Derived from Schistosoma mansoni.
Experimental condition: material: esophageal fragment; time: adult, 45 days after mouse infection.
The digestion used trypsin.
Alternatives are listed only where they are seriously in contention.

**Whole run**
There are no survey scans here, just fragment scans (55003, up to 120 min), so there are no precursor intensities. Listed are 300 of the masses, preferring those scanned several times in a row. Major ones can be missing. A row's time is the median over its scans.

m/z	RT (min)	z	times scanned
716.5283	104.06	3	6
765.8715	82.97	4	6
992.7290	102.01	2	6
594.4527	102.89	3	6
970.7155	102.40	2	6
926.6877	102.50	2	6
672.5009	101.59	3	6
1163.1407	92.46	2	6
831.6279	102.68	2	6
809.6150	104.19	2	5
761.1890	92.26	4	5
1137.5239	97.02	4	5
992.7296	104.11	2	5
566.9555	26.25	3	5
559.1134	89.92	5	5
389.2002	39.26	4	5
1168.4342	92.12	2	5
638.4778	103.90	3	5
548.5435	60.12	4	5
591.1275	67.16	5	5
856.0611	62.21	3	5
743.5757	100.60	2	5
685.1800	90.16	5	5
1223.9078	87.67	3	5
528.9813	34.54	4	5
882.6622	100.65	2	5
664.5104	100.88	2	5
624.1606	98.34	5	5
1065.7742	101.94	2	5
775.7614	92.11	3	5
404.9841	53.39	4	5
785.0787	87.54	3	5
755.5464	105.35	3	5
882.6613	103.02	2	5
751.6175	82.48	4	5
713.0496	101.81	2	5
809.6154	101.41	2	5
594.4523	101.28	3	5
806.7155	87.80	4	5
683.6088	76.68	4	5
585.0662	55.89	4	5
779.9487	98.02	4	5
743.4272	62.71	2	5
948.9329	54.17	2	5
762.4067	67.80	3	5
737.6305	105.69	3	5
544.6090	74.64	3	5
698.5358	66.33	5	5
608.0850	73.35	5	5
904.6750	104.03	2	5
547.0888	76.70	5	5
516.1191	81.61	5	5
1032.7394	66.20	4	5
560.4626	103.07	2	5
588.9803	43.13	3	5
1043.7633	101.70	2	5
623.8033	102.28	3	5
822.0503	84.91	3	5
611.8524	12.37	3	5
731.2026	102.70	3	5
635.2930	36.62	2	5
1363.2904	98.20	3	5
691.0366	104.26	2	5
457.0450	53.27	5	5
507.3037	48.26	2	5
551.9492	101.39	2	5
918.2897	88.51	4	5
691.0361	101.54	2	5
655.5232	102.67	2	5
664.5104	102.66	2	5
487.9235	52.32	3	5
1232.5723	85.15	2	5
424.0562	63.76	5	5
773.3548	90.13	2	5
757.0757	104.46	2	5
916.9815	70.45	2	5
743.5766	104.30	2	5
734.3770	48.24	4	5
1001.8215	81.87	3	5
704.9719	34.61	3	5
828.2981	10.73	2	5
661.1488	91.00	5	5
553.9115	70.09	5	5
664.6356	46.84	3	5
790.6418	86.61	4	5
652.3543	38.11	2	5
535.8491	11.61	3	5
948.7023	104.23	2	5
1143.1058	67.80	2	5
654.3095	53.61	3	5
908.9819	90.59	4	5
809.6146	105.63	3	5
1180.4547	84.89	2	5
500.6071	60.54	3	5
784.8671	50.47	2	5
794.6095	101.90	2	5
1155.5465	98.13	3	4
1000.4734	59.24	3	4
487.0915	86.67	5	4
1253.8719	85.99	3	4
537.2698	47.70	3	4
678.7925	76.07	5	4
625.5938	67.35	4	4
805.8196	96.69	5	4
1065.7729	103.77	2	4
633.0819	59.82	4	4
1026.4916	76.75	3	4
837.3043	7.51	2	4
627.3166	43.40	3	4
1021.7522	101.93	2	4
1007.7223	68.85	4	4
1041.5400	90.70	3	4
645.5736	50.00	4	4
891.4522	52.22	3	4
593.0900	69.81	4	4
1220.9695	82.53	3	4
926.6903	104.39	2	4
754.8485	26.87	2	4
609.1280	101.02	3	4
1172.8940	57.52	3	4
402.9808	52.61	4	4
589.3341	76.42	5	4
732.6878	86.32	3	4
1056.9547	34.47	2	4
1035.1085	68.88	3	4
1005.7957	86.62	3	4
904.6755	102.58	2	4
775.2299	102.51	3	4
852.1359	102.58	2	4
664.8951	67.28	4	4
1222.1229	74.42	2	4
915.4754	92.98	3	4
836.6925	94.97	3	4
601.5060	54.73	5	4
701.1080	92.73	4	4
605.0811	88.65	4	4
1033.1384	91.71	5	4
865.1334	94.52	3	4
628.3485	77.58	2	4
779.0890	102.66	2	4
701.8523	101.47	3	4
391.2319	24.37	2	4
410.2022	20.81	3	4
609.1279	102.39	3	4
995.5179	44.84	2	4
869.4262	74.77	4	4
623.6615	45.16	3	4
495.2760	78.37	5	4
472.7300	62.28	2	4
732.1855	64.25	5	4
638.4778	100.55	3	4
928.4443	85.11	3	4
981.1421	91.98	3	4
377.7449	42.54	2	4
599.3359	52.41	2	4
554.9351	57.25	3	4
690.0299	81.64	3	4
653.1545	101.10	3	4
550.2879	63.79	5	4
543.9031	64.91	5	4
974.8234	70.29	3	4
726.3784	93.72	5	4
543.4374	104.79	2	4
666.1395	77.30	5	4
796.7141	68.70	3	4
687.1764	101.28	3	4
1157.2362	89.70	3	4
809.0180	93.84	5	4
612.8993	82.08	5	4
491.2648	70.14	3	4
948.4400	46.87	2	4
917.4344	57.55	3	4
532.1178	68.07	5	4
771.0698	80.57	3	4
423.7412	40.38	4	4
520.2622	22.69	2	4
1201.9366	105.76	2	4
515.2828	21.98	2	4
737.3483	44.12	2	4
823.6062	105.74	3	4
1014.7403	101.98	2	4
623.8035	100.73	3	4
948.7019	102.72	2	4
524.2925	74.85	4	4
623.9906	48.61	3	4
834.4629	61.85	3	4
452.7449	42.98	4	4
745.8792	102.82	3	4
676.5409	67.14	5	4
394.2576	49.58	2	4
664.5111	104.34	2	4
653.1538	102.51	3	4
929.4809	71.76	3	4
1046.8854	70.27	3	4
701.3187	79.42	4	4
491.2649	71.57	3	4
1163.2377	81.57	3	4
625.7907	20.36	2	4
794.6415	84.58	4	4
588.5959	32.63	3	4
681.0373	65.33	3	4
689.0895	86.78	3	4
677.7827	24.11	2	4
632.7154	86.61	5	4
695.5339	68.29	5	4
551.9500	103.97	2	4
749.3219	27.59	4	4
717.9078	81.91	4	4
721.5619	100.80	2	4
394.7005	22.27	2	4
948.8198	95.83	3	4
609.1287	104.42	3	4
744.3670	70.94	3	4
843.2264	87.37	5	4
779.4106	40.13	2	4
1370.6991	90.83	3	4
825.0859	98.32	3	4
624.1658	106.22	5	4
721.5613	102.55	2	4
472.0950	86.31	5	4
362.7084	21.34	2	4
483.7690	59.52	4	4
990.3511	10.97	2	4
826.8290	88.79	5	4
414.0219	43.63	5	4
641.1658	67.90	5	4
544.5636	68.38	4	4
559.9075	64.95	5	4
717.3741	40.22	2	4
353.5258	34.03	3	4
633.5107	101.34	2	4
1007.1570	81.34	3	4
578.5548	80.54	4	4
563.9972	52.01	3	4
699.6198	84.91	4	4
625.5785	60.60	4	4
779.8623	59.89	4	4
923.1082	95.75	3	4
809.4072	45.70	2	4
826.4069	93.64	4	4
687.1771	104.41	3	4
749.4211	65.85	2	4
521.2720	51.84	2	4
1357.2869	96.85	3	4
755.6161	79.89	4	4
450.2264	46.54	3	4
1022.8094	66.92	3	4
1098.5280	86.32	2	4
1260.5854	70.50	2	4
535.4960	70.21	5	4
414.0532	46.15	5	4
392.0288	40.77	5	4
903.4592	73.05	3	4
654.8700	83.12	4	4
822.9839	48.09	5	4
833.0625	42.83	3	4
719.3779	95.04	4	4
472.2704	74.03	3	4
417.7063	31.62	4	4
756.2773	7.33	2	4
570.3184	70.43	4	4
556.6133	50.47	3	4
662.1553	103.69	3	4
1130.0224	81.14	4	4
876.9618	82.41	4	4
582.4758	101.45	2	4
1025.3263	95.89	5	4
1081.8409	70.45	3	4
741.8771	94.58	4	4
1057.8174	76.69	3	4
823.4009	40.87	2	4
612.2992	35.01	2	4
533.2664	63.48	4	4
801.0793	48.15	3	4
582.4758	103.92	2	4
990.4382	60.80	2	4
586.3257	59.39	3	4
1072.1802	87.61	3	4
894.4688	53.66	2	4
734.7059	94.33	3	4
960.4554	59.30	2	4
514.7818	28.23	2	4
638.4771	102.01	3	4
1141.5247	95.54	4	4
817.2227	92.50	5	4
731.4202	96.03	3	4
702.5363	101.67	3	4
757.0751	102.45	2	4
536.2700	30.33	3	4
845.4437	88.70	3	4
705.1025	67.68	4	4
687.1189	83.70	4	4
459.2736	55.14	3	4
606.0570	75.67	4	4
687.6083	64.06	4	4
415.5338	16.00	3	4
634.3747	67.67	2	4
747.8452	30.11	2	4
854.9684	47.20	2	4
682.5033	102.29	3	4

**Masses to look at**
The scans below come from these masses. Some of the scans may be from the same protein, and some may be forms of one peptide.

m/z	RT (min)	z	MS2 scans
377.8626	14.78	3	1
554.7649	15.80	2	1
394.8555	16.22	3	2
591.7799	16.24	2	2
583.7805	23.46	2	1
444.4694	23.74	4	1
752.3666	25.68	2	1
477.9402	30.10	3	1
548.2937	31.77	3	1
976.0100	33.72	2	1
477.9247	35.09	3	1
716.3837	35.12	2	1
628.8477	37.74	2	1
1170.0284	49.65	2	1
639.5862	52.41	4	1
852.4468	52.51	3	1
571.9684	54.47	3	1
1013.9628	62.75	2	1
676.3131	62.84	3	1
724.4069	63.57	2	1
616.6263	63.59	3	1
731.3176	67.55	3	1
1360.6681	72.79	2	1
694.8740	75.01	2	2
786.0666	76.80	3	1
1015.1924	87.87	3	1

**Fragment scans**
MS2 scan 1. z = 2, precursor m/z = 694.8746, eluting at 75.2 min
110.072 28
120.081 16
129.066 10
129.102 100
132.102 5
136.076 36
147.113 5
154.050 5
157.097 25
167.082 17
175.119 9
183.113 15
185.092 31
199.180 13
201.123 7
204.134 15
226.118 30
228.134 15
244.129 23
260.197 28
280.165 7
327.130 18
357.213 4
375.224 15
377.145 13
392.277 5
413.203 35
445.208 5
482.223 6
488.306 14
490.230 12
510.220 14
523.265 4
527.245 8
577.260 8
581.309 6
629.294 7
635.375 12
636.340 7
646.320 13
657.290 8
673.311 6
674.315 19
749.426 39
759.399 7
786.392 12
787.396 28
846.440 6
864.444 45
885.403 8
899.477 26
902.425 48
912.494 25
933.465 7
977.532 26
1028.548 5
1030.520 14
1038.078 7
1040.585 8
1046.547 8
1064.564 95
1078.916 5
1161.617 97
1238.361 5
Top candidate: AGVPSLDNFLDKL (0.99)
From: Tr-type G domain-containing protein (A0A5K4F8X9)
Annotation: {"Imm-F": 120.081, "b2": 129.066, "y1": 132.102, "b3": 228.134, "y2": 260.197, "y3-H2O": 357.213, "y3": 375.224, "internal DNF": 377.145, "internal PSLD": 413.203, "y4": 488.306, "internal LDNF": 490.230, "internal PSLDN": 527.245, "y10²⁺": 581.309, "y5": 635.375, "internal PSLDNF": 674.315, "y6": 749.426, "y7-H2O": 846.440, "y7": 864.444, "y8": 977.532, "y9-H2O": 1046.547, "y9": 1064.564, "y10": 1161.617}
Probable second peptide in the scan: GAFHPYILIYTPNDMKYILNYAR, 4+, precursor 694.11. Ions: y1 175.119, y4 523.265, b6 673.311, b7 786.392, b8 899.477, y7 912.494, y8 1040.585

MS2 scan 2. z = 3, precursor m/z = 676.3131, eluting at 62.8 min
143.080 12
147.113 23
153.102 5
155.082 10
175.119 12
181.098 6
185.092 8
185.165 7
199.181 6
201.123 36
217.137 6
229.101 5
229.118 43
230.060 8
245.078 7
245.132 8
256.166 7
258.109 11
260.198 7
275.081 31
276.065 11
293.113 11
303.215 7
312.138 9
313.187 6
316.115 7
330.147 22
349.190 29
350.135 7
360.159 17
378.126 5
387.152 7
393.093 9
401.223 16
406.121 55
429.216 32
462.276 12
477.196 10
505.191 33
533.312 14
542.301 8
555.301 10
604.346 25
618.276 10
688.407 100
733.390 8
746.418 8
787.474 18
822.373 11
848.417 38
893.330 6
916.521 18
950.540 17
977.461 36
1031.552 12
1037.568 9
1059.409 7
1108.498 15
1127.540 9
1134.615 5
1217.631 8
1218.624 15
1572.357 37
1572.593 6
Top candidate: VEMLYEGPMEDEAAIAMK (0.99)
From: Tr-type G domain-containing protein (A0A5K4F8X9)
Annotation: {"y1": 147.113, "a2": 201.123, "b2": 229.118, "internal AAI": 256.166, "internal DEA": 316.115, "y3": 349.190, "internal YEG": 350.135, "b3": 360.159, "internal DEAA": 387.152, "y4": 462.276, "y5": 533.312, "y6": 604.346, "y7": 733.390, "b7": 822.373, "y8": 848.417, "y9": 977.461, "y10": 1108.498}

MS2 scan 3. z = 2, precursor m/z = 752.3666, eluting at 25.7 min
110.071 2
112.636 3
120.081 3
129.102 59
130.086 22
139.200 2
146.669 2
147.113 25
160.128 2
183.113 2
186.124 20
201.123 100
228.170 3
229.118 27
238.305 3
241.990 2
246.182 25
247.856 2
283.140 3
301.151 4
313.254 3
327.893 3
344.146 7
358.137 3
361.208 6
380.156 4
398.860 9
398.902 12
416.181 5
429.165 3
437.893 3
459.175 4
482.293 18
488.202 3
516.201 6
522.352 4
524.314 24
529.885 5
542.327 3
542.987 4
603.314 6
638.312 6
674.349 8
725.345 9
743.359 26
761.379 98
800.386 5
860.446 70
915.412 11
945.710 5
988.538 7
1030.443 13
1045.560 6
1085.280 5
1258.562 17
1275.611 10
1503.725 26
Top candidate: DIDDGKVSANQDVK (0.99)
From: Tr-type G domain-containing protein (A0A5K4F8X9)
Annotation: {"y1-H2O": 129.102, "y1-NH3": 130.086, "y1": 147.113, "internal GK": 186.124, "a2": 201.123, "y2-H2O": 228.170, "b2": 229.118, "y2": 246.182, "internal DGK": 301.151, "b3": 344.146, "internal NQD": 358.137, "y3": 361.208, "internal DDGK": 416.181, "b4": 459.175, "a5": 488.202, "b5": 516.201, "y5": 603.314, "y12²⁺": 638.312, "y6": 674.349, "b7-H2O": 725.345, "b7": 743.359, "y7": 761.379, "y8": 860.446, "y9": 988.538, "y10": 1045.560, "b12": 1258.562, "y12": 1275.611, "p": 1503.725}

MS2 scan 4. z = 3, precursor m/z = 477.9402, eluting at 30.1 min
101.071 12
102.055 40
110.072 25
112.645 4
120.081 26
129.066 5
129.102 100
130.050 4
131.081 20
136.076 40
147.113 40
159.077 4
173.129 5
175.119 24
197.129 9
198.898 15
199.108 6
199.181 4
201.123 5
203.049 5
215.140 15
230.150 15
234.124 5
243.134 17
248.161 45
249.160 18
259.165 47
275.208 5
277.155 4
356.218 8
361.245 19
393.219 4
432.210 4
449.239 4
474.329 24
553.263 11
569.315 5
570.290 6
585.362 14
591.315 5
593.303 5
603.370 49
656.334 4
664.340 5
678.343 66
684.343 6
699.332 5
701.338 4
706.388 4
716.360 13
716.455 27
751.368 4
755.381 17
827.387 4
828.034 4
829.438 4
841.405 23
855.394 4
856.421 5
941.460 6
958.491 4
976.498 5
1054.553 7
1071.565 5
Top candidate: KSKDEQIELLTK (0.99)
From: Tr-type G domain-containing protein (A0A5K4F8X9)
Annotation: {"Imm-Q": 101.071, "Imm-E": 102.055, "y1-H2O": 129.102, "y1": 147.113, "b2-NH3": 199.108, "y2-H2O": 230.150, "y2": 248.161, "internal IEL": 356.218, "y3": 361.245, "y4": 474.329, "b5-H2O": 570.290, "y5-H2O": 585.362, "y5": 603.370, "b6-NH3": 699.332, "b6": 716.360, "y6": 716.455, "b7": 829.438, "b8-NH3": 941.460, "b8": 958.491, "b9": 1071.565}

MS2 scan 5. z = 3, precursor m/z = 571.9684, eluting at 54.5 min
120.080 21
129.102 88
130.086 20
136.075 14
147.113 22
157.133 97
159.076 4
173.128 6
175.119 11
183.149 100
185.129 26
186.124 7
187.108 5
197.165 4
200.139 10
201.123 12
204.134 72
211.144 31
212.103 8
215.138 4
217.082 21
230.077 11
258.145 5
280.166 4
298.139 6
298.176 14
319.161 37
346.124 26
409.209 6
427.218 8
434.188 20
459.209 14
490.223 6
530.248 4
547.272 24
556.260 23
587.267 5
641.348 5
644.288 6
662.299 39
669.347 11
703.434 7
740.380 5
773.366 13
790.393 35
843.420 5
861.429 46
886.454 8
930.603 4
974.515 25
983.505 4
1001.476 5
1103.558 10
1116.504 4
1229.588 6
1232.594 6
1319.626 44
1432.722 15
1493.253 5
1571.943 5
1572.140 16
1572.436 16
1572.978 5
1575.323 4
Top candidate: ALPLSEELAKDIDDGK (0.99)
From: Tr-type G domain-containing protein (A0A5K4F8X9)
Annotation: {"y1-H2O": 129.102, "y1-NH3": 130.086, "y1": 147.113, "a2": 157.133, "internal LS-CO": 173.128, "internal LP-CO": 183.149, "b2": 185.129, "y2-H2O": 186.124, "y2-NH3": 187.108, "internal AK": 200.139, "internal LS": 201.123, "y2": 204.134, "internal LP": 211.144, "internal SE": 217.082, "internal PLS-H2O": 280.166, "internal PLS": 298.176, "y3": 319.161, "internal SEE": 346.124, "internal PLSE": 427.218, "y4": 434.188, "internal LSEE": 459.209, "y5-NH3": 530.248, "y5": 547.272, "internal PLSEE": 556.260, "y6-H2O": 644.288, "y6": 662.299, "internal PLSEEL": 669.347, "b7": 740.380, "y7-NH3": 773.366, "y7": 790.393, "y8-H2O": 843.420, "y8": 861.429, "y9": 974.515, "y10": 1103.558, "y11": 1232.594, "y12": 1319.626, "y13": 1432.722}

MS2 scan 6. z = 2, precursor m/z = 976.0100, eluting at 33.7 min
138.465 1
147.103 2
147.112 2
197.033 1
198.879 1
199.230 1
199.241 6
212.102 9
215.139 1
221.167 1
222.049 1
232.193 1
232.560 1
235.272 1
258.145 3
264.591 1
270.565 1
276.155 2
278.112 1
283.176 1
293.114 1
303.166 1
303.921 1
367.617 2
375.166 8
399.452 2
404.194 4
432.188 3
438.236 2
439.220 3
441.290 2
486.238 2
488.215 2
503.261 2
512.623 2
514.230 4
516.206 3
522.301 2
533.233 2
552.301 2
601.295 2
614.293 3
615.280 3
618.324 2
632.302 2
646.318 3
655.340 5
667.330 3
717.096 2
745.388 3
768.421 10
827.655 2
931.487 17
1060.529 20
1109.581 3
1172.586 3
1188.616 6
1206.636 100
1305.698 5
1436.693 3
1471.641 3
Top candidate: ITGPNYVPGKKEDLYEK (0.99)
From: Tr-type G domain-containing protein (A0A5K4F8X9)
Annotation: {"y1": 147.112, "internal PN": 212.102, "b2": 215.139, "y2-H2O": 258.145, "y2": 276.155, "internal NY": 278.112, "internal PGK": 283.176, "internal YE": 293.114, "internal PNY": 375.166, "internal GPNY": 432.188, "y3": 439.220, "y4": 552.301, "a6": 618.324, "b6": 646.318, "internal PGKKED": 655.340, "y5": 667.330, "b7": 745.388, "y9": 1109.581, "y10-H2O": 1188.616, "y10": 1206.636, "y11": 1305.698}

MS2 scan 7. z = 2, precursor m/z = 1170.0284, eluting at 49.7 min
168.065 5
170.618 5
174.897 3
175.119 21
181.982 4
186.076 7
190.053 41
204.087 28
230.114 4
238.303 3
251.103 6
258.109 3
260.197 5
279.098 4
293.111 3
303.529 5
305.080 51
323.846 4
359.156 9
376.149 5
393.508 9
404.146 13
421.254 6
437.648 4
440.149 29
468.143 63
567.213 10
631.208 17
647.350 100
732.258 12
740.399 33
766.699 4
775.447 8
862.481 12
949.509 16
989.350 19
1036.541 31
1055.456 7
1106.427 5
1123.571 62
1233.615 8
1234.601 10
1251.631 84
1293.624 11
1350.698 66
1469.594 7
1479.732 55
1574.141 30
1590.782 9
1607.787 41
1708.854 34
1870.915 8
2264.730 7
Top candidate: [+42.0106]-M[+15.9949]DYYTQEVQSSSSKPEFVR (0.99)
From: Protein RER1 (G4LUA8)
Annotation: {"y1": 175.119, "b1": 190.053, "internal TQ": 230.114, "internal DY-CO": 251.103, "internal QE": 258.109, "internal DY": 279.098, "b2": 305.080, "internal TQE": 359.156, "b3-CH4SO": 404.146, "y3": 421.254, "a3": 440.149, "b3": 468.143, "b4": 631.208, "y5": 647.350, "b5": 732.258, "y6": 775.447, "y7": 862.481, "y8": 949.509, "b7": 989.350, "y9": 1036.541, "y10": 1123.571, "y11-H2O": 1233.615, "y11-NH3": 1234.601, "y11": 1251.631, "y12": 1350.698, "y13": 1479.732, "y14-NH3": 1590.782, "y14": 1607.787, "y15": 1708.854}

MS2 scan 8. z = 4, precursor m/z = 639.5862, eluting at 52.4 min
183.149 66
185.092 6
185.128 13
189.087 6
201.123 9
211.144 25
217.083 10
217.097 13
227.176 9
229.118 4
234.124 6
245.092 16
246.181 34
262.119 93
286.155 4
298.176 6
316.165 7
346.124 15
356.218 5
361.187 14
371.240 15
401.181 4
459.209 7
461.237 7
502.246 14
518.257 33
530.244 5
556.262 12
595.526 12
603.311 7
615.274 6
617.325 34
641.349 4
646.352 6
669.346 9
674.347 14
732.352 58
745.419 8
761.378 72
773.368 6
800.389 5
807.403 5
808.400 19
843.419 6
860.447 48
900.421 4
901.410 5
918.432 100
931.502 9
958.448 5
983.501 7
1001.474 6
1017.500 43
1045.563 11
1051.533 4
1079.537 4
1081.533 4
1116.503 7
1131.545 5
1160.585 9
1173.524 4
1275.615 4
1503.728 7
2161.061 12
Relative to scan 5, this peptide measures about 841.43 Da heavier. Shared peaks include scan 5's b2. Shifted by that mass: scan 5's y2 to 1045.563 (y10 here), y3 to 1160.585 (y11 here), y4 to 1275.615 (y12 here), y6 to 1503.728 (y14 here), y12 to 2161.061 (y20 here).
Top candidate: ALPLSEELAKDIDDGKVSANQDVK (0.90)
From: Tr-type G domain-containing protein (A0A5K4F8X9)
Annotation: {"b2": 185.128, "y2": 246.181, "internal PLS": 298.176, "internal SEE": 346.124, "internal SANQ": 401.181, "internal LSEE": 459.209, "internal PLSEE": 556.262, "y5": 603.311, "internal PLSEEL": 669.346, "y6": 674.347, "y7": 761.378, "y15-H2O²⁺": 807.403, "y8-NH3": 843.419, "y8": 860.447, "y10": 1045.563, "y11": 1160.585, "y12": 1275.615, "y14": 1503.728, "y20": 2161.061}

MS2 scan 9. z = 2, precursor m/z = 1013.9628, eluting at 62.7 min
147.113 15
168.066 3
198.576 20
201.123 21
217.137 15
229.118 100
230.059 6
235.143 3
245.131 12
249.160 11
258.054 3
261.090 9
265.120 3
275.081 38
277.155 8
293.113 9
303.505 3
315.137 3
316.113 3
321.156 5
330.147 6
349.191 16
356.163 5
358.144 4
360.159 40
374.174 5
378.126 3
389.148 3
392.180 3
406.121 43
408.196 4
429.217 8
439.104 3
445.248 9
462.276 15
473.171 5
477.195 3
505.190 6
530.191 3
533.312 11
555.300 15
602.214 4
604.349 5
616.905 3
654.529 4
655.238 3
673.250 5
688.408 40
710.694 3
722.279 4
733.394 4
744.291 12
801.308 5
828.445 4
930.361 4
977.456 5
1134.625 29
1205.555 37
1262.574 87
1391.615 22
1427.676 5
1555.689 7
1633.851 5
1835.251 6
The same neutral mass as scan 2, at another charge and at about the same time. Recurring here: scan 2's b3, y1, y3, y4, y5, y6, y7 and y9.
Top candidate: VEMLYEGPMEDEAAIAMK (0.99)
From: Tr-type G domain-containing protein (A0A5K4F8X9)
Annotation: {"y1": 147.113, "a2": 201.123, "internal ML-CO": 217.137, "b2": 229.118, "internal ML": 245.131, "internal LY-CO": 249.160, "internal EM": 261.090, "internal YE-CO": 265.120, "internal LY": 277.155, "internal YE": 293.113, "internal DEA": 316.113, "y3": 349.191, "internal EML-H2O": 356.163, "internal PME": 358.144, "b3": 360.159, "internal EML": 374.174, "internal MLY": 408.196, "y4-NH3": 445.248, "y4": 462.276, "internal PMED": 473.171, "y5": 533.312, "internal PMEDE": 602.214, "y6": 604.349, "internal PMEDEA": 673.250, "y7": 733.394, "y9": 977.456, "y11": 1205.555, "y12": 1262.574, "y13": 1391.615}

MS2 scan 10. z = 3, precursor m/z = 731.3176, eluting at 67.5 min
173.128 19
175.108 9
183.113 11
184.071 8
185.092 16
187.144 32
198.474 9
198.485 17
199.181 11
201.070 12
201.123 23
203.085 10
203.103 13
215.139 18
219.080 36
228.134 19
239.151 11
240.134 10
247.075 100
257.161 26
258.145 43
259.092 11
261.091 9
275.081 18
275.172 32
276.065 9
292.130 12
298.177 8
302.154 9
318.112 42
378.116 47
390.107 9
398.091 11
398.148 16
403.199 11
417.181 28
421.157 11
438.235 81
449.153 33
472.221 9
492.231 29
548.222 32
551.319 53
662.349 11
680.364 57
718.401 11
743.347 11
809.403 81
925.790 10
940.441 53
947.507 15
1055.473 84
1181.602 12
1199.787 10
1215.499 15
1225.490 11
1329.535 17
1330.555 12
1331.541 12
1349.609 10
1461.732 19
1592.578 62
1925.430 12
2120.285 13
Top candidate: MDMAVTTLNC[+57.0215]DMEELYQK (0.99)
From: Tr-type G domain-containing protein (A0A5K4F8X9)
Annotation: {"internal VT-CO": 173.128, "internal TT-CO": 175.108, "internal VT-H2O": 183.113, "internal TT-H2O": 185.092, "internal TL-CO": 187.144, "internal VT": 201.123, "internal MA": 203.085, "internal TT": 203.103, "internal TL": 215.139, "a2": 219.080, "internal LN": 228.134, "b2": 247.075, "y2-H2O": 257.161, "y2-NH3": 258.145, "internal EE": 259.092, "internal ME": 261.091, "internal NC[+57.0215]": 275.081, "y2": 275.172, "internal C[+57.0215]D": 276.065, "internal YQ": 292.130, "internal MAV": 302.154, "internal DMA": 318.112, "b3": 378.116, "internal NC[+57.0215]D": 390.107, "internal MAVT": 403.199, "internal DMAV": 417.181, "a4": 421.157, "y3": 438.235, "b4": 449.153, "b5": 548.222, "y4": 551.319, "y5-H2O": 662.349, "y5": 680.364, "y6": 809.403, "y7": 940.441, "y8": 1055.473, "y9": 1215.499, "y10": 1329.535}

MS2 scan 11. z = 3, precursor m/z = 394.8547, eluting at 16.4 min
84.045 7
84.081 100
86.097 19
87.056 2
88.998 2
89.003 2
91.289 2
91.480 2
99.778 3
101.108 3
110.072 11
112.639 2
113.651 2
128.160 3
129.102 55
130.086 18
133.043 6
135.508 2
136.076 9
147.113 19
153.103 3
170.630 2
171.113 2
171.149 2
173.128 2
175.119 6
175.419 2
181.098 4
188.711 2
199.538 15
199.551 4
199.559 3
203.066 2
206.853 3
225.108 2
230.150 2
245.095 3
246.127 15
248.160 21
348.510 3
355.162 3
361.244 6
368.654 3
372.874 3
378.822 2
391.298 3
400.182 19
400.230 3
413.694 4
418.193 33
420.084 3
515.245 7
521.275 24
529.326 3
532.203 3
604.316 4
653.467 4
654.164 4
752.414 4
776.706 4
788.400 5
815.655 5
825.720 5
Top candidate: KSDSPM[+15.9949]C[+57.0215]ITK (0.99)
From: Tr-type G domain-containing protein (A0A5K4F8X9)
Annotation: {"Imm-K-NH3": 84.081, "Imm-L/I": 86.097, "a1": 101.108, "y1-H2O": 129.102, "y1-NH3": 130.086, "Imm-C(cam)": 133.043, "y1": 147.113, "y2-H2O": 230.150, "y2": 248.160, "y3": 361.244, "b4-H2O": 400.182, "b4": 418.193, "b5": 515.245, "y4": 521.275, "y5-CH4SO": 604.316, "y7-CH4SO": 788.400}

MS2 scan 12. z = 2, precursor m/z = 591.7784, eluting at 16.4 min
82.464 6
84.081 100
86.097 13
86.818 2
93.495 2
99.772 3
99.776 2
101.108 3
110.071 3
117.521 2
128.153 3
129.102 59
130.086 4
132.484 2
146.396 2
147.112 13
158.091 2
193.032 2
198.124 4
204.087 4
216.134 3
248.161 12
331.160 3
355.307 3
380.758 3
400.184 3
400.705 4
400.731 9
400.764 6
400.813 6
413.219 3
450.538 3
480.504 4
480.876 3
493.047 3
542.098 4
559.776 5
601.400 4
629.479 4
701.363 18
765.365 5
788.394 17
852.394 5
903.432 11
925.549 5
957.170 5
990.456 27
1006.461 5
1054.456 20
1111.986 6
Top candidate: KSDSPM[+15.9949]C[+57.0215]ITK (0.99)
From: Tr-type G domain-containing protein (A0A5K4F8X9)
Annotation: {"Imm-K-NH3": 84.081, "Imm-L/I": 86.097, "a1": 101.108, "y1-H2O": 129.102, "y1-NH3": 130.086, "y1": 147.112, "b2-H2O": 198.124, "b2": 216.134, "y2": 248.161, "b3": 331.160, "b4-H2O": 400.184, "p-CH4SO²⁺": 559.776, "y6-CH4SO": 701.363, "y6": 765.365, "y7-CH4SO": 788.394, "y7": 852.394, "y9-CH4SO": 990.456, "y9": 1054.456}

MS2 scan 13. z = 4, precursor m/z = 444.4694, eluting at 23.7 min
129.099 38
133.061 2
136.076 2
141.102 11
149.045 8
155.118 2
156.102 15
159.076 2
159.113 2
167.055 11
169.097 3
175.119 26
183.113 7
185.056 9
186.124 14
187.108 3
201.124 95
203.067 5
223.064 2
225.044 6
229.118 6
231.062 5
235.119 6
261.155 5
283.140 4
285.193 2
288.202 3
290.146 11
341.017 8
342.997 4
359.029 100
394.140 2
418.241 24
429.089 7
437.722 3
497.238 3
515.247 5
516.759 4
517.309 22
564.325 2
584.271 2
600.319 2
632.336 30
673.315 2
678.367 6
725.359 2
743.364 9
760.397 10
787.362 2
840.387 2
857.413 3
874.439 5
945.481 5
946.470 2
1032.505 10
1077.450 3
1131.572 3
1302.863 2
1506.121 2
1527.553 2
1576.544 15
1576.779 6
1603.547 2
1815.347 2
Compared with scan 3, the neutral mass is about 271.13 Da heavier. The peaks in common include that scan's b2 and b7. Moved by the same mass: scan 3's y1 to 418.241 (y3 here), y2 to 517.309 (y4 here), y3 to 632.336 (y5 here), y5 to 874.439 (y7 here), y6 to 945.481 (y8 here).
Top candidate: DIDDGKVSANQDVKDR (0.99)
From: Tr-type G domain-containing protein (A0A5K4F8X9)
Annotation: {"internal SA": 159.076, "internal VS-CO": 159.113, "internal VS-H2O": 169.097, "y1": 175.119, "internal GK": 186.124, "internal VS": 187.108, "a2": 201.124, "internal DD-CO": 203.067, "b2": 229.118, "internal DD": 231.062, "internal GKV": 285.193, "y2": 290.146, "y3": 418.241, "y7²⁺": 437.722, "y9²⁺": 516.759, "y4": 517.309, "y5": 632.336, "b7": 743.364, "y6": 760.397, "y7-NH3": 857.413, "y7": 874.439, "y8": 945.481, "y9": 1032.505, "y10": 1131.572}

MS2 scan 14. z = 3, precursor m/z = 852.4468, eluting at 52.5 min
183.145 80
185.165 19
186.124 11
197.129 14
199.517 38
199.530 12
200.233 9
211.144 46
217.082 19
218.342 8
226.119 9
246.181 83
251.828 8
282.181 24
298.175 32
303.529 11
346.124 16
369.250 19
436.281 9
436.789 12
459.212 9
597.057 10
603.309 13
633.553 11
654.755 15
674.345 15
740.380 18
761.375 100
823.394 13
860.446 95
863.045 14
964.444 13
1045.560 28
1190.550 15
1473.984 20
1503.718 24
Same neutral mass as scan 8, at another charge and at about the same time. Recurring here: that scan's y2, y5, y6, y7, y8, y10 and y14.
Top candidate: ALPLSEELAKDIDDGKVSANQDVK (0.90)
From: Tr-type G domain-containing protein (A0A5K4F8X9)
Annotation: {"internal GK": 186.124, "internal LP": 211.144, "internal SE": 217.082, "y2": 246.181, "b3": 282.181, "internal PLS": 298.175, "internal SEE": 346.124, "y5": 603.309, "y6": 674.345, "b7": 740.380, "y7": 761.375, "y8": 860.446, "y10": 1045.560, "y14": 1503.718}

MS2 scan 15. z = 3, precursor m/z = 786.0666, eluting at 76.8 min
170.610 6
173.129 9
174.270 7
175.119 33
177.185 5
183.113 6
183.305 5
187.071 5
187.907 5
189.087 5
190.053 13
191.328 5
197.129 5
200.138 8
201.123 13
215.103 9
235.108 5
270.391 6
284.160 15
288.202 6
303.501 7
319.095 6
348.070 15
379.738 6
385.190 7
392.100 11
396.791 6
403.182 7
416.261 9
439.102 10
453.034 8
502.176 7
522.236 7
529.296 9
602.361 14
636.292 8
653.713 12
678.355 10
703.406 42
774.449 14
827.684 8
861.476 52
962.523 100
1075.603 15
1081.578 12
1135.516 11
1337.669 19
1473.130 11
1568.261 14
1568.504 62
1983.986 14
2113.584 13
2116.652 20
Top candidate: LSTVDSSTEVDFITSATSNILR (0.90)
From: Protein kinase domain-containing protein (A0A5K4F6K2)
Annotation: {"a2": 173.129, "y1": 175.119, "b2-H2O": 183.113, "internal ST": 189.087, "b2": 201.123, "internal VD": 215.103, "b3-H2O": 284.160, "y2": 288.202, "internal STVD": 403.182, "y10-H2O²⁺": 529.296, "y5": 602.361, "y6": 703.406, "y7": 774.449, "y8": 861.476, "y9": 962.523, "y10": 1075.603}

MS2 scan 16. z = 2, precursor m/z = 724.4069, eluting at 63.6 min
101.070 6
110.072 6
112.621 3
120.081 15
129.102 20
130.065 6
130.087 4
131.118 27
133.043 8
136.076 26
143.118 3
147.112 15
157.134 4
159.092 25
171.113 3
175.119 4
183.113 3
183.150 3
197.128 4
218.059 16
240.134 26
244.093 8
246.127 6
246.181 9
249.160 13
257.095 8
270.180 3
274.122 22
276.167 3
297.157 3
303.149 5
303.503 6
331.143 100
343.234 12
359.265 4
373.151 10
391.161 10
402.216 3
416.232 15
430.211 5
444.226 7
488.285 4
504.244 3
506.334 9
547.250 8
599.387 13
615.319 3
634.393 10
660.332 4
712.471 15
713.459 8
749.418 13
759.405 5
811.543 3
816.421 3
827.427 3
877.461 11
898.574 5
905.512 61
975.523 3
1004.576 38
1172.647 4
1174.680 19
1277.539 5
Top candidate: IC[+57.0215]GLVGVDQFIVK (0.99)
From: Tr-type G domain-containing protein (A0A5K4F8X9)
Annotation: {"Imm-Q": 101.070, "Imm-F": 120.081, "y1-H2O": 129.102, "y1-NH3": 130.087, "Imm-C(cam)": 133.043, "internal GL-CO": 143.118, "y1": 147.112, "internal GL": 171.113, "internal C[+57.0215]G": 218.059, "internal DQ": 244.093, "a2": 246.127, "y2": 246.181, "internal GLV": 270.180, "b2": 274.122, "a3": 303.149, "b3": 331.143, "y3": 359.265, "internal DQF": 391.161, "y7-NH3²⁺": 416.232, "internal C[+57.0215]GLV": 430.211, "b4": 444.226, "internal QFIV": 488.285, "internal DQFI": 504.244, "y4": 506.334, "y5": 634.393, "y6": 749.418, "y8": 905.512, "y9": 1004.576, "y11": 1174.680}

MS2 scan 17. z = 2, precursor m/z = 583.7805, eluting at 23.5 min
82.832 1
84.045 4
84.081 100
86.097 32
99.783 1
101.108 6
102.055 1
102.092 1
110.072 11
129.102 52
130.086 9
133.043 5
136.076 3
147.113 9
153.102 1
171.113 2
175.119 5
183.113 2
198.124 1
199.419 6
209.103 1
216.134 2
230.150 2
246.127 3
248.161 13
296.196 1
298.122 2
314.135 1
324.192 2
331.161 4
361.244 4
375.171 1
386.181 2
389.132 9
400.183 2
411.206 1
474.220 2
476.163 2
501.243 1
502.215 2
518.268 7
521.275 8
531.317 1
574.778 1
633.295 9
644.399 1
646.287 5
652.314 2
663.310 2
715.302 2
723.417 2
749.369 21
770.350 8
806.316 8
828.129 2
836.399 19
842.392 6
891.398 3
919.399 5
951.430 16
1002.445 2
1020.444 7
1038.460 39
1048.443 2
Against scan 12, the neutral mass is about 16.00 Da lighter. The peaks in common include scan 12's b2, b3, y1 and y2. Moved by the same mass: scan 12's y6 to 749.369, y7 to 836.399, y9 to 1038.460.
Top candidate: KSDSPMC[+57.0215]ITK (0.99)
From: Tr-type G domain-containing protein (A0A5K4F8X9)
Annotation: {"Imm-K-NH3": 84.081, "Imm-L/I": 86.097, "a1": 101.108, "y1-H2O": 129.102, "y1-NH3": 130.086, "Imm-C(cam)": 133.043, "y1": 147.113, "b2-H2O": 198.124, "b2": 216.134, "y2-H2O": 230.150, "y2": 248.161, "b3-NH3": 314.135, "b3": 331.161, "y3": 361.244, "internal C[+57.0215]IT": 375.171, "internal PMC[+57.0215]": 389.132, "b4-H2O": 400.183, "internal SPMC[+57.0215]": 476.163, "b9-NH3²⁺": 502.215, "y4": 521.275, "p-H2O²⁺": 574.778, "b6": 646.287, "y5": 652.314, "y6": 749.369, "b7": 806.316, "y7": 836.399, "b8": 919.399, "y8": 951.430, "b9-H2O": 1002.445, "b9": 1020.444, "y9": 1038.460}

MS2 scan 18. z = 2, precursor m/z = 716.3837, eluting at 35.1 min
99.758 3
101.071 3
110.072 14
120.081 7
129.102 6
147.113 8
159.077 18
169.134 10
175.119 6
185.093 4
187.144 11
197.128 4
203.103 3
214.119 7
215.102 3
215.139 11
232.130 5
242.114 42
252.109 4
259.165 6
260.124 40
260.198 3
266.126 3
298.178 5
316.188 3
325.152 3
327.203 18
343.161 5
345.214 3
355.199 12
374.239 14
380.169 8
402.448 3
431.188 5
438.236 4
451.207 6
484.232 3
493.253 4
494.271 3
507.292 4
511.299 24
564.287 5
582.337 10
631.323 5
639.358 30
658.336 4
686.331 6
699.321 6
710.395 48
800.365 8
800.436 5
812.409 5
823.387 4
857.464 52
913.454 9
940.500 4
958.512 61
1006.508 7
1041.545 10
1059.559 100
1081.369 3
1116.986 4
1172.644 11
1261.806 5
Top candidate: TGTITTFAGAHNLK (0.99)
From: Tr-type G domain-containing protein (A0A5K4F8X9)
Annotation: {"Imm-H": 110.072, "Imm-F": 120.081, "y1-H2O": 129.102, "y1": 147.113, "b2": 159.077, "internal TT-H2O": 185.093, "internal TI-CO": 187.144, "internal TI-H2O": 197.128, "internal TT": 203.103, "internal TI": 215.139, "a3": 232.130, "b3-H2O": 242.114, "internal HN": 252.109, "b3": 260.124, "y2": 260.198, "internal GAH": 266.126, "internal TIT-H2O": 298.178, "internal TIT": 316.188, "b4-H2O": 355.199, "y3": 374.239, "internal GAHN": 380.169, "y4-NH3": 494.271, "y4": 511.299, "y5": 582.337, "y6": 639.358, "y7": 710.395, "y8": 857.464, "y9-H2O": 940.500, "y9": 958.512, "y10-H2O": 1041.545, "y10": 1059.559, "y11": 1172.644}

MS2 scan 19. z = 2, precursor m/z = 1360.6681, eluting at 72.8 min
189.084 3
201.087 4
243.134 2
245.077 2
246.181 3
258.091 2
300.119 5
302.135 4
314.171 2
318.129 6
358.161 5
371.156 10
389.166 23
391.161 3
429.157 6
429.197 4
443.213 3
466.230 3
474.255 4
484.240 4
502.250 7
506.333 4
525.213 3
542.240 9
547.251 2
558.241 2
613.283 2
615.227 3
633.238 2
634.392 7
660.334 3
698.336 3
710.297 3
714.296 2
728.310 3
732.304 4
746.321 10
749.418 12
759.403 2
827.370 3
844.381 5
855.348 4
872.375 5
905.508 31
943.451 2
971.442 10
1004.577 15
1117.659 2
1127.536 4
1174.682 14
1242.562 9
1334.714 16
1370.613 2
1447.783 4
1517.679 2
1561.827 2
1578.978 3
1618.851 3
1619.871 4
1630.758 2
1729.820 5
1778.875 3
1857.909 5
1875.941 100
Against scan 16, the neutral mass is about 1272.52 Da heavier. Shared peaks include scan 16's y2, y4, y5, y6, y8, y9 and y11.
Top candidate: STEAIEDVPC[+57.0215]GNIC[+57.0215]GLVGVDQFIVK (0.99)
From: Tr-type G domain-containing protein (A0A5K4F8X9)
Annotation: {"b2": 189.084, "internal EA": 201.087, "internal IE": 243.134, "internal ED": 245.077, "y2": 246.181, "internal PC[+57.0215]": 258.091, "b3-H2O": 300.119, "internal TEA": 302.135, "internal EAI": 314.171, "b3": 318.129, "internal IED": 358.161, "b4-H2O": 371.156, "b4": 389.166, "internal DQF": 391.161, "internal PC[+57.0215]GN": 429.157, "internal AIED": 429.197, "internal EAIE": 443.213, "a5": 474.255, "b5-H2O": 484.240, "b5": 502.250, "y4": 506.333, "internal PC[+57.0215]GNI": 542.240, "b6-H2O": 613.283, "y5": 634.392, "b7-H2O": 728.310, "b7": 746.321, "y6": 749.418, "b8-H2O": 827.370, "y8": 905.508, "y9": 1004.577, "y10": 1117.659, "y11": 1174.682, "y12": 1334.714, "y14": 1561.827, "y15": 1618.851, "y16": 1778.875, "y17": 1875.941}

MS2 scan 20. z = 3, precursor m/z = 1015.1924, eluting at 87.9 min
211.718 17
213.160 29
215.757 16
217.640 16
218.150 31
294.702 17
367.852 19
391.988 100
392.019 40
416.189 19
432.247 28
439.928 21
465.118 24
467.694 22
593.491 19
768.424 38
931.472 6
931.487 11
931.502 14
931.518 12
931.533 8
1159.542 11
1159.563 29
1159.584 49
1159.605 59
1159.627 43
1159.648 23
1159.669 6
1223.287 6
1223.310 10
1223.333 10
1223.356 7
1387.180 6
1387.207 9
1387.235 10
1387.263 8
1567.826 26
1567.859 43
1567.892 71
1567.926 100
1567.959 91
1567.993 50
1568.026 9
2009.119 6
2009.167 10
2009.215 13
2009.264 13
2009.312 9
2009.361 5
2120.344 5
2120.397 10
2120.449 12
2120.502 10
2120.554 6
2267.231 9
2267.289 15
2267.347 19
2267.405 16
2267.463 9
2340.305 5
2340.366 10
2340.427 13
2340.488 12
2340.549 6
Top candidate: VIENVNVIISEFEVANNPMGDLTLDVAK (0.60) / another sequence or form (0.40)
From: Tr-type G domain-containing protein (A0A5K4F8X9), if the peptide is right
Annotation: {"b2": 213.160, "y2": 218.150, "y4": 432.247, "b7": 768.424, "y9": 931.502, "y11": 1159.605, "b14-H2O": 1567.826}

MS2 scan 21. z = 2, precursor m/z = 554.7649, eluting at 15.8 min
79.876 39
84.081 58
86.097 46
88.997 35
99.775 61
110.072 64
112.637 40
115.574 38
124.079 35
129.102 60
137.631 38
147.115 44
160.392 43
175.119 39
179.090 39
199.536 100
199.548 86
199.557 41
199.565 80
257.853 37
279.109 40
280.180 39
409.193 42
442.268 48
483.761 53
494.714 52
Top candidate: unassigned

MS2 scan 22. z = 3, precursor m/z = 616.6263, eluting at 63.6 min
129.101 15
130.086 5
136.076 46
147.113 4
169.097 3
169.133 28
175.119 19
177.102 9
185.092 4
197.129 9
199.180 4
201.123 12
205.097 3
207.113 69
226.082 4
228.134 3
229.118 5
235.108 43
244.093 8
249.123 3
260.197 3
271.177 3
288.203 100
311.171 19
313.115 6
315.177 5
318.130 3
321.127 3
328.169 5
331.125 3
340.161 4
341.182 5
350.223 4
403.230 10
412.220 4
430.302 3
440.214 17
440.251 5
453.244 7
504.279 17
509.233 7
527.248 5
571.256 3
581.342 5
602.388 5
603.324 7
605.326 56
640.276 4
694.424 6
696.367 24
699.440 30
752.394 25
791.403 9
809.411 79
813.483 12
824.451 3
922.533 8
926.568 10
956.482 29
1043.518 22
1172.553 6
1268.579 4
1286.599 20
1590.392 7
Top candidate: AYMPVNESFGFTTDLR (0.99)
From: Tr-type G domain-containing protein (A0A5K4F8X9)
Annotation: {"Imm-Y": 136.076, "internal PV-CO": 169.133, "y1": 175.119, "internal FG-CO": 177.102, "internal PV": 197.129, "internal DL-CO": 201.123, "internal FG": 205.097, "a2": 207.113, "internal NE-H2O": 226.082, "internal DL": 229.118, "b2": 235.108, "internal NE": 244.093, "internal FT": 249.123, "y2-NH3": 271.177, "y2": 288.203, "internal PVN": 311.171, "internal NES-H2O": 313.115, "internal TTD": 318.130, "internal MPV": 328.169, "internal NES": 331.125, "y3": 403.230, "internal PVNE": 440.214, "y4": 504.279, "internal PVNES": 527.248, "y5": 605.326, "y6": 752.394, "y7-H2O": 791.403, "y7": 809.411, "y8": 956.482, "y9": 1043.518, "y10": 1172.553, "y11-H2O": 1268.579, "y11": 1286.599}

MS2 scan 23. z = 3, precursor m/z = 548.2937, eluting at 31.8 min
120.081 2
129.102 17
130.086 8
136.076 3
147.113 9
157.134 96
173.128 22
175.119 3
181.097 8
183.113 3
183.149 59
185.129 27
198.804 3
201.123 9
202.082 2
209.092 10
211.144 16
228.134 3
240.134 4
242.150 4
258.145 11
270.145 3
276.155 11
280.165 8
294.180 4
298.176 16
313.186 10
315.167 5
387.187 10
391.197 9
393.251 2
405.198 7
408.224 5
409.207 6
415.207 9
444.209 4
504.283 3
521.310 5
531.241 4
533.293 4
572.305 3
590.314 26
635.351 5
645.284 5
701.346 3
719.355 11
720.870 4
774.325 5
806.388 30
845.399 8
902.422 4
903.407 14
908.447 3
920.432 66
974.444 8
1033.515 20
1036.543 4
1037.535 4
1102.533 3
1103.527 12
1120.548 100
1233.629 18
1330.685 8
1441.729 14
Top candidate: AIQPISINSEGKEEK (0.99)
From: Tr-type G domain-containing protein (A0A5K4F8X9)
Annotation: {"y1-H2O": 129.102, "y1-NH3": 130.086, "y1": 147.113, "a2": 157.134, "internal IS-CO": 173.128, "internal IS-H2O": 183.113, "internal PI-CO": 183.149, "b2": 185.129, "internal IS": 201.123, "internal NS": 202.082, "internal PI": 211.144, "internal IN": 228.134, "internal IQ": 242.150, "y2-H2O": 258.145, "y2": 276.155, "internal PIS-H2O": 280.165, "internal PIS": 298.176, "b3": 313.186, "internal SIN": 315.167, "y3-H2O": 387.187, "y3": 405.198, "internal INSE": 444.209, "y4": 533.293, "y5-H2O": 572.305, "y5": 590.314, "y6-H2O": 701.346, "y6": 719.355, "y13-H2O²⁺": 720.870, "y7": 806.388, "y8-H2O": 902.422, "y8-NH3": 903.407, "y8": 920.432, "y9": 1033.515, "y10-H2O": 1102.533, "y10-NH3": 1103.527, "y10": 1120.548, "y11": 1233.629, "y12": 1330.685, "y13-NH3": 1441.729}

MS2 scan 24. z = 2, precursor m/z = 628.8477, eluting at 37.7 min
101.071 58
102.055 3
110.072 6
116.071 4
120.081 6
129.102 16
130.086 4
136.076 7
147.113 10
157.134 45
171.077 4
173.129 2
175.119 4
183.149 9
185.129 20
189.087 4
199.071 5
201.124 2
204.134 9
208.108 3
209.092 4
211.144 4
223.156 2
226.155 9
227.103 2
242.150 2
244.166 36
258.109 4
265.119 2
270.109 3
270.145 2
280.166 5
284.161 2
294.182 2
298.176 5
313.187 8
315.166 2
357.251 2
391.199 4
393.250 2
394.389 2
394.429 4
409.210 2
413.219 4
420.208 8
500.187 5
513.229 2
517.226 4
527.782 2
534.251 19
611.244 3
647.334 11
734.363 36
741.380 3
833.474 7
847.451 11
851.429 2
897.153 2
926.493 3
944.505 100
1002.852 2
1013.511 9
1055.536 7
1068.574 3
Relative to scan 23, this peptide measures about 386.18 Da lighter. The peaks in common include scan 23's b2, b3 and y1. Shifted by that mass: that scan's y5 to 204.134 (y2 here), y7 to 420.208 (y4 here), y8 to 534.251 (y5 here), y9 to 647.334 (y6 here), y10 to 734.363 (y7 here).
Top candidate: AIQPISINSEGK (0.99)
From: Tr-type G domain-containing protein (A0A5K4F8X9)
Annotation: {"Imm-Q": 101.071, "Imm-E": 102.055, "y1-H2O": 129.102, "y1-NH3": 130.086, "y1": 147.113, "a2": 157.134, "internal IS-CO": 173.129, "internal PI-CO": 183.149, "b2": 185.129, "internal IS": 201.124, "y2": 204.134, "internal PI": 211.144, "internal IQ": 242.150, "internal PIS-H2O": 280.166, "internal PIS": 298.176, "b3": 313.187, "y3-H2O": 315.166, "y4": 420.208, "y5-NH3": 517.226, "y10-H2O²⁺": 527.782, "y5": 534.251, "y6": 647.334, "y7": 734.363, "y8": 847.451, "y9-H2O": 926.493, "y9": 944.505, "y10-NH3": 1055.536}

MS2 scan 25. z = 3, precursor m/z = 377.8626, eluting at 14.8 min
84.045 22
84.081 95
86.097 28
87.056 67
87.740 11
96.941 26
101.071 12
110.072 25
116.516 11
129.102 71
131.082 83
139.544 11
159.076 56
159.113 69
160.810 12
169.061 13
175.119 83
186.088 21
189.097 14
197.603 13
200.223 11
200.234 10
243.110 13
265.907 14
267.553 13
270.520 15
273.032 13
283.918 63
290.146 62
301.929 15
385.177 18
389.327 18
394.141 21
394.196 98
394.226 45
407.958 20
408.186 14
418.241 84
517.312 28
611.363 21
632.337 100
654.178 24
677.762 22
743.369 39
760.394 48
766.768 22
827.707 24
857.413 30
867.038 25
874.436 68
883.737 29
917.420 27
Compared with scan 13, the neutral mass is about 643.28 Da lighter. The peaks in common include that scan's y1, y2, y3, y4, y5, y6 and y7.
Top candidate: VSANQDVKDR (0.99)
From: Tr-type G domain-containing protein (A0A5K4F8X9)
Annotation: {"Imm-Q-NH3": 84.045, "Imm-K-NH3": 84.081, "Imm-N": 87.056, "Imm-Q": 101.071, "a2": 159.113, "y1": 175.119, "y2": 290.146, "y3": 418.241, "y4": 517.312, "y5": 632.337, "y6-NH3": 743.369, "y6": 760.394, "y7-NH3": 857.413, "y7": 874.436}

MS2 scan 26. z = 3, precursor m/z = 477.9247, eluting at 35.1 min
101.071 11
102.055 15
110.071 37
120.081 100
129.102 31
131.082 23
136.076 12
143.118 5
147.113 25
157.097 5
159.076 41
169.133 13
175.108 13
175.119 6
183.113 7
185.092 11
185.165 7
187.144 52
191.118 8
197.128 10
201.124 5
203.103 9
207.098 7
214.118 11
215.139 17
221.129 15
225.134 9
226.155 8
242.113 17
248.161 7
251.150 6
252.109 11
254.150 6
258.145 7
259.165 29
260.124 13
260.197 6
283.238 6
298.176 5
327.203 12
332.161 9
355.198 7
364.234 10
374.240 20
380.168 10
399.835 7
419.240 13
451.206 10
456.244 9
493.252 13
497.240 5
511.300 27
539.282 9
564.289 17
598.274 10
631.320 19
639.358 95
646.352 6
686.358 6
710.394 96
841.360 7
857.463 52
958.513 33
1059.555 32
The same neutral mass as scan 18, at another charge and at about the same time. Recurring here: scan 18's y2, y3, y4, y6, y7, y8, y9 and y10.
Top candidate: TGTITTFAGAHNLK (0.99)
From: Tr-type G domain-containing protein (A0A5K4F8X9)
Annotation: {"Imm-H": 110.071, "Imm-F": 120.081, "y1-H2O": 129.102, "a2": 131.082, "y1": 147.113, "b2": 159.076, "internal TT-CO": 175.108, "internal TT-H2O": 185.092, "internal TI-CO": 187.144, "internal TI-H2O": 197.128, "internal TT": 203.103, "internal TI": 215.139, "b3-H2O": 242.113, "internal HN": 252.109, "b3": 260.124, "y2": 260.197, "b4-H2O": 355.198, "y3": 374.240, "internal GAHN": 380.168, "b5-H2O": 456.244, "y4": 511.300, "y6": 639.358, "y7": 710.394, "y8": 857.463, "y9": 958.513, "y10": 1059.555}

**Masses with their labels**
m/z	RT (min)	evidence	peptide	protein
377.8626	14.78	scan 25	VSANQDVKDR	Tr-type G domain-containing protein (A0A5K4F8X9)
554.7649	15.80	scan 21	not assigned	-
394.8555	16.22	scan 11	KSDSPM[+15.9949]C[+57.0215]ITK	Tr-type G domain-containing protein (A0A5K4F8X9)
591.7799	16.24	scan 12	KSDSPM[+15.9949]C[+57.0215]ITK	Tr-type G domain-containing protein (A0A5K4F8X9)
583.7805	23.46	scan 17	KSDSPMC[+57.0215]ITK	Tr-type G domain-containing protein (A0A5K4F8X9)
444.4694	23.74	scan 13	DIDDGKVSANQDVKDR	Tr-type G domain-containing protein (A0A5K4F8X9)
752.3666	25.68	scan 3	DIDDGKVSANQDVK	Tr-type G domain-containing protein (A0A5K4F8X9)
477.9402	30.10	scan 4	KSKDEQIELLTK	Tr-type G domain-containing protein (A0A5K4F8X9)
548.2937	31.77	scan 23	AIQPISINSEGKEEK	Tr-type G domain-containing protein (A0A5K4F8X9)
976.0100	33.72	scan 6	ITGPNYVPGKKEDLYEK	Tr-type G domain-containing protein (A0A5K4F8X9)
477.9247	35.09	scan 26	TGTITTFAGAHNLK	Tr-type G domain-containing protein (A0A5K4F8X9)
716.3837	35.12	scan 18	TGTITTFAGAHNLK	Tr-type G domain-containing protein (A0A5K4F8X9)
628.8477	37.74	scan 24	AIQPISINSEGK	Tr-type G domain-containing protein (A0A5K4F8X9)
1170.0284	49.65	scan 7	[+42.0106]-M[+15.9949]DYYTQEVQSSSSKPEFVR	Protein RER1 (G4LUA8)
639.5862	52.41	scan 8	ALPLSEELAKDIDDGKVSANQDVK	Tr-type G domain-containing protein (A0A5K4F8X9)
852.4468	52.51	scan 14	ALPLSEELAKDIDDGKVSANQDVK	Tr-type G domain-containing protein (A0A5K4F8X9)
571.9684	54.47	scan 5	ALPLSEELAKDIDDGK	Tr-type G domain-containing protein (A0A5K4F8X9)
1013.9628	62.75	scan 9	VEMLYEGPMEDEAAIAMK	Tr-type G domain-containing protein (A0A5K4F8X9)
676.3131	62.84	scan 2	VEMLYEGPMEDEAAIAMK	Tr-type G domain-containing protein (A0A5K4F8X9)
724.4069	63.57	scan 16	IC[+57.0215]GLVGVDQFIVK	Tr-type G domain-containing protein (A0A5K4F8X9)
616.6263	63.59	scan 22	AYMPVNESFGFTTDLR	Tr-type G domain-containing protein (A0A5K4F8X9)
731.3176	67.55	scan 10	MDMAVTTLNC[+57.0215]DMEELYQK	Tr-type G domain-containing protein (A0A5K4F8X9)
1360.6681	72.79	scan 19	STEAIEDVPC[+57.0215]GNIC[+57.0215]GLVGVDQFIVK	Tr-type G domain-containing protein (A0A5K4F8X9)
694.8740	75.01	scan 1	AGVPSLDNFLDKL	Tr-type G domain-containing protein (A0A5K4F8X9)
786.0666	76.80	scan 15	LSTVDSSTEVDFITSATSNILR	Protein kinase domain-containing protein (A0A5K4F6K2)
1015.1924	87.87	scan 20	VIENVNVIISEFEVANNPMGDLTLDVAK (uncertain)	Tr-type G domain-containing protein (A0A5K4F8X9), if the peptide is right

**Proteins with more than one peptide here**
- Scans 1, 2, 3, 4, 5, 6, 8, 9, 10, 11, 12, 13, 14, 16, 17, 18, 19, 22, 23, 24, 25 and 26: 17 peptides of Tr-type G domain-containing protein (A0A5K4F8X9). These scans cover residues 91-105, 169-186, 299-310, 361-378, 421-437, 449-487, 598-623, 768-793 and 838-850 of its 850 residues. Scan 20 may belong here too.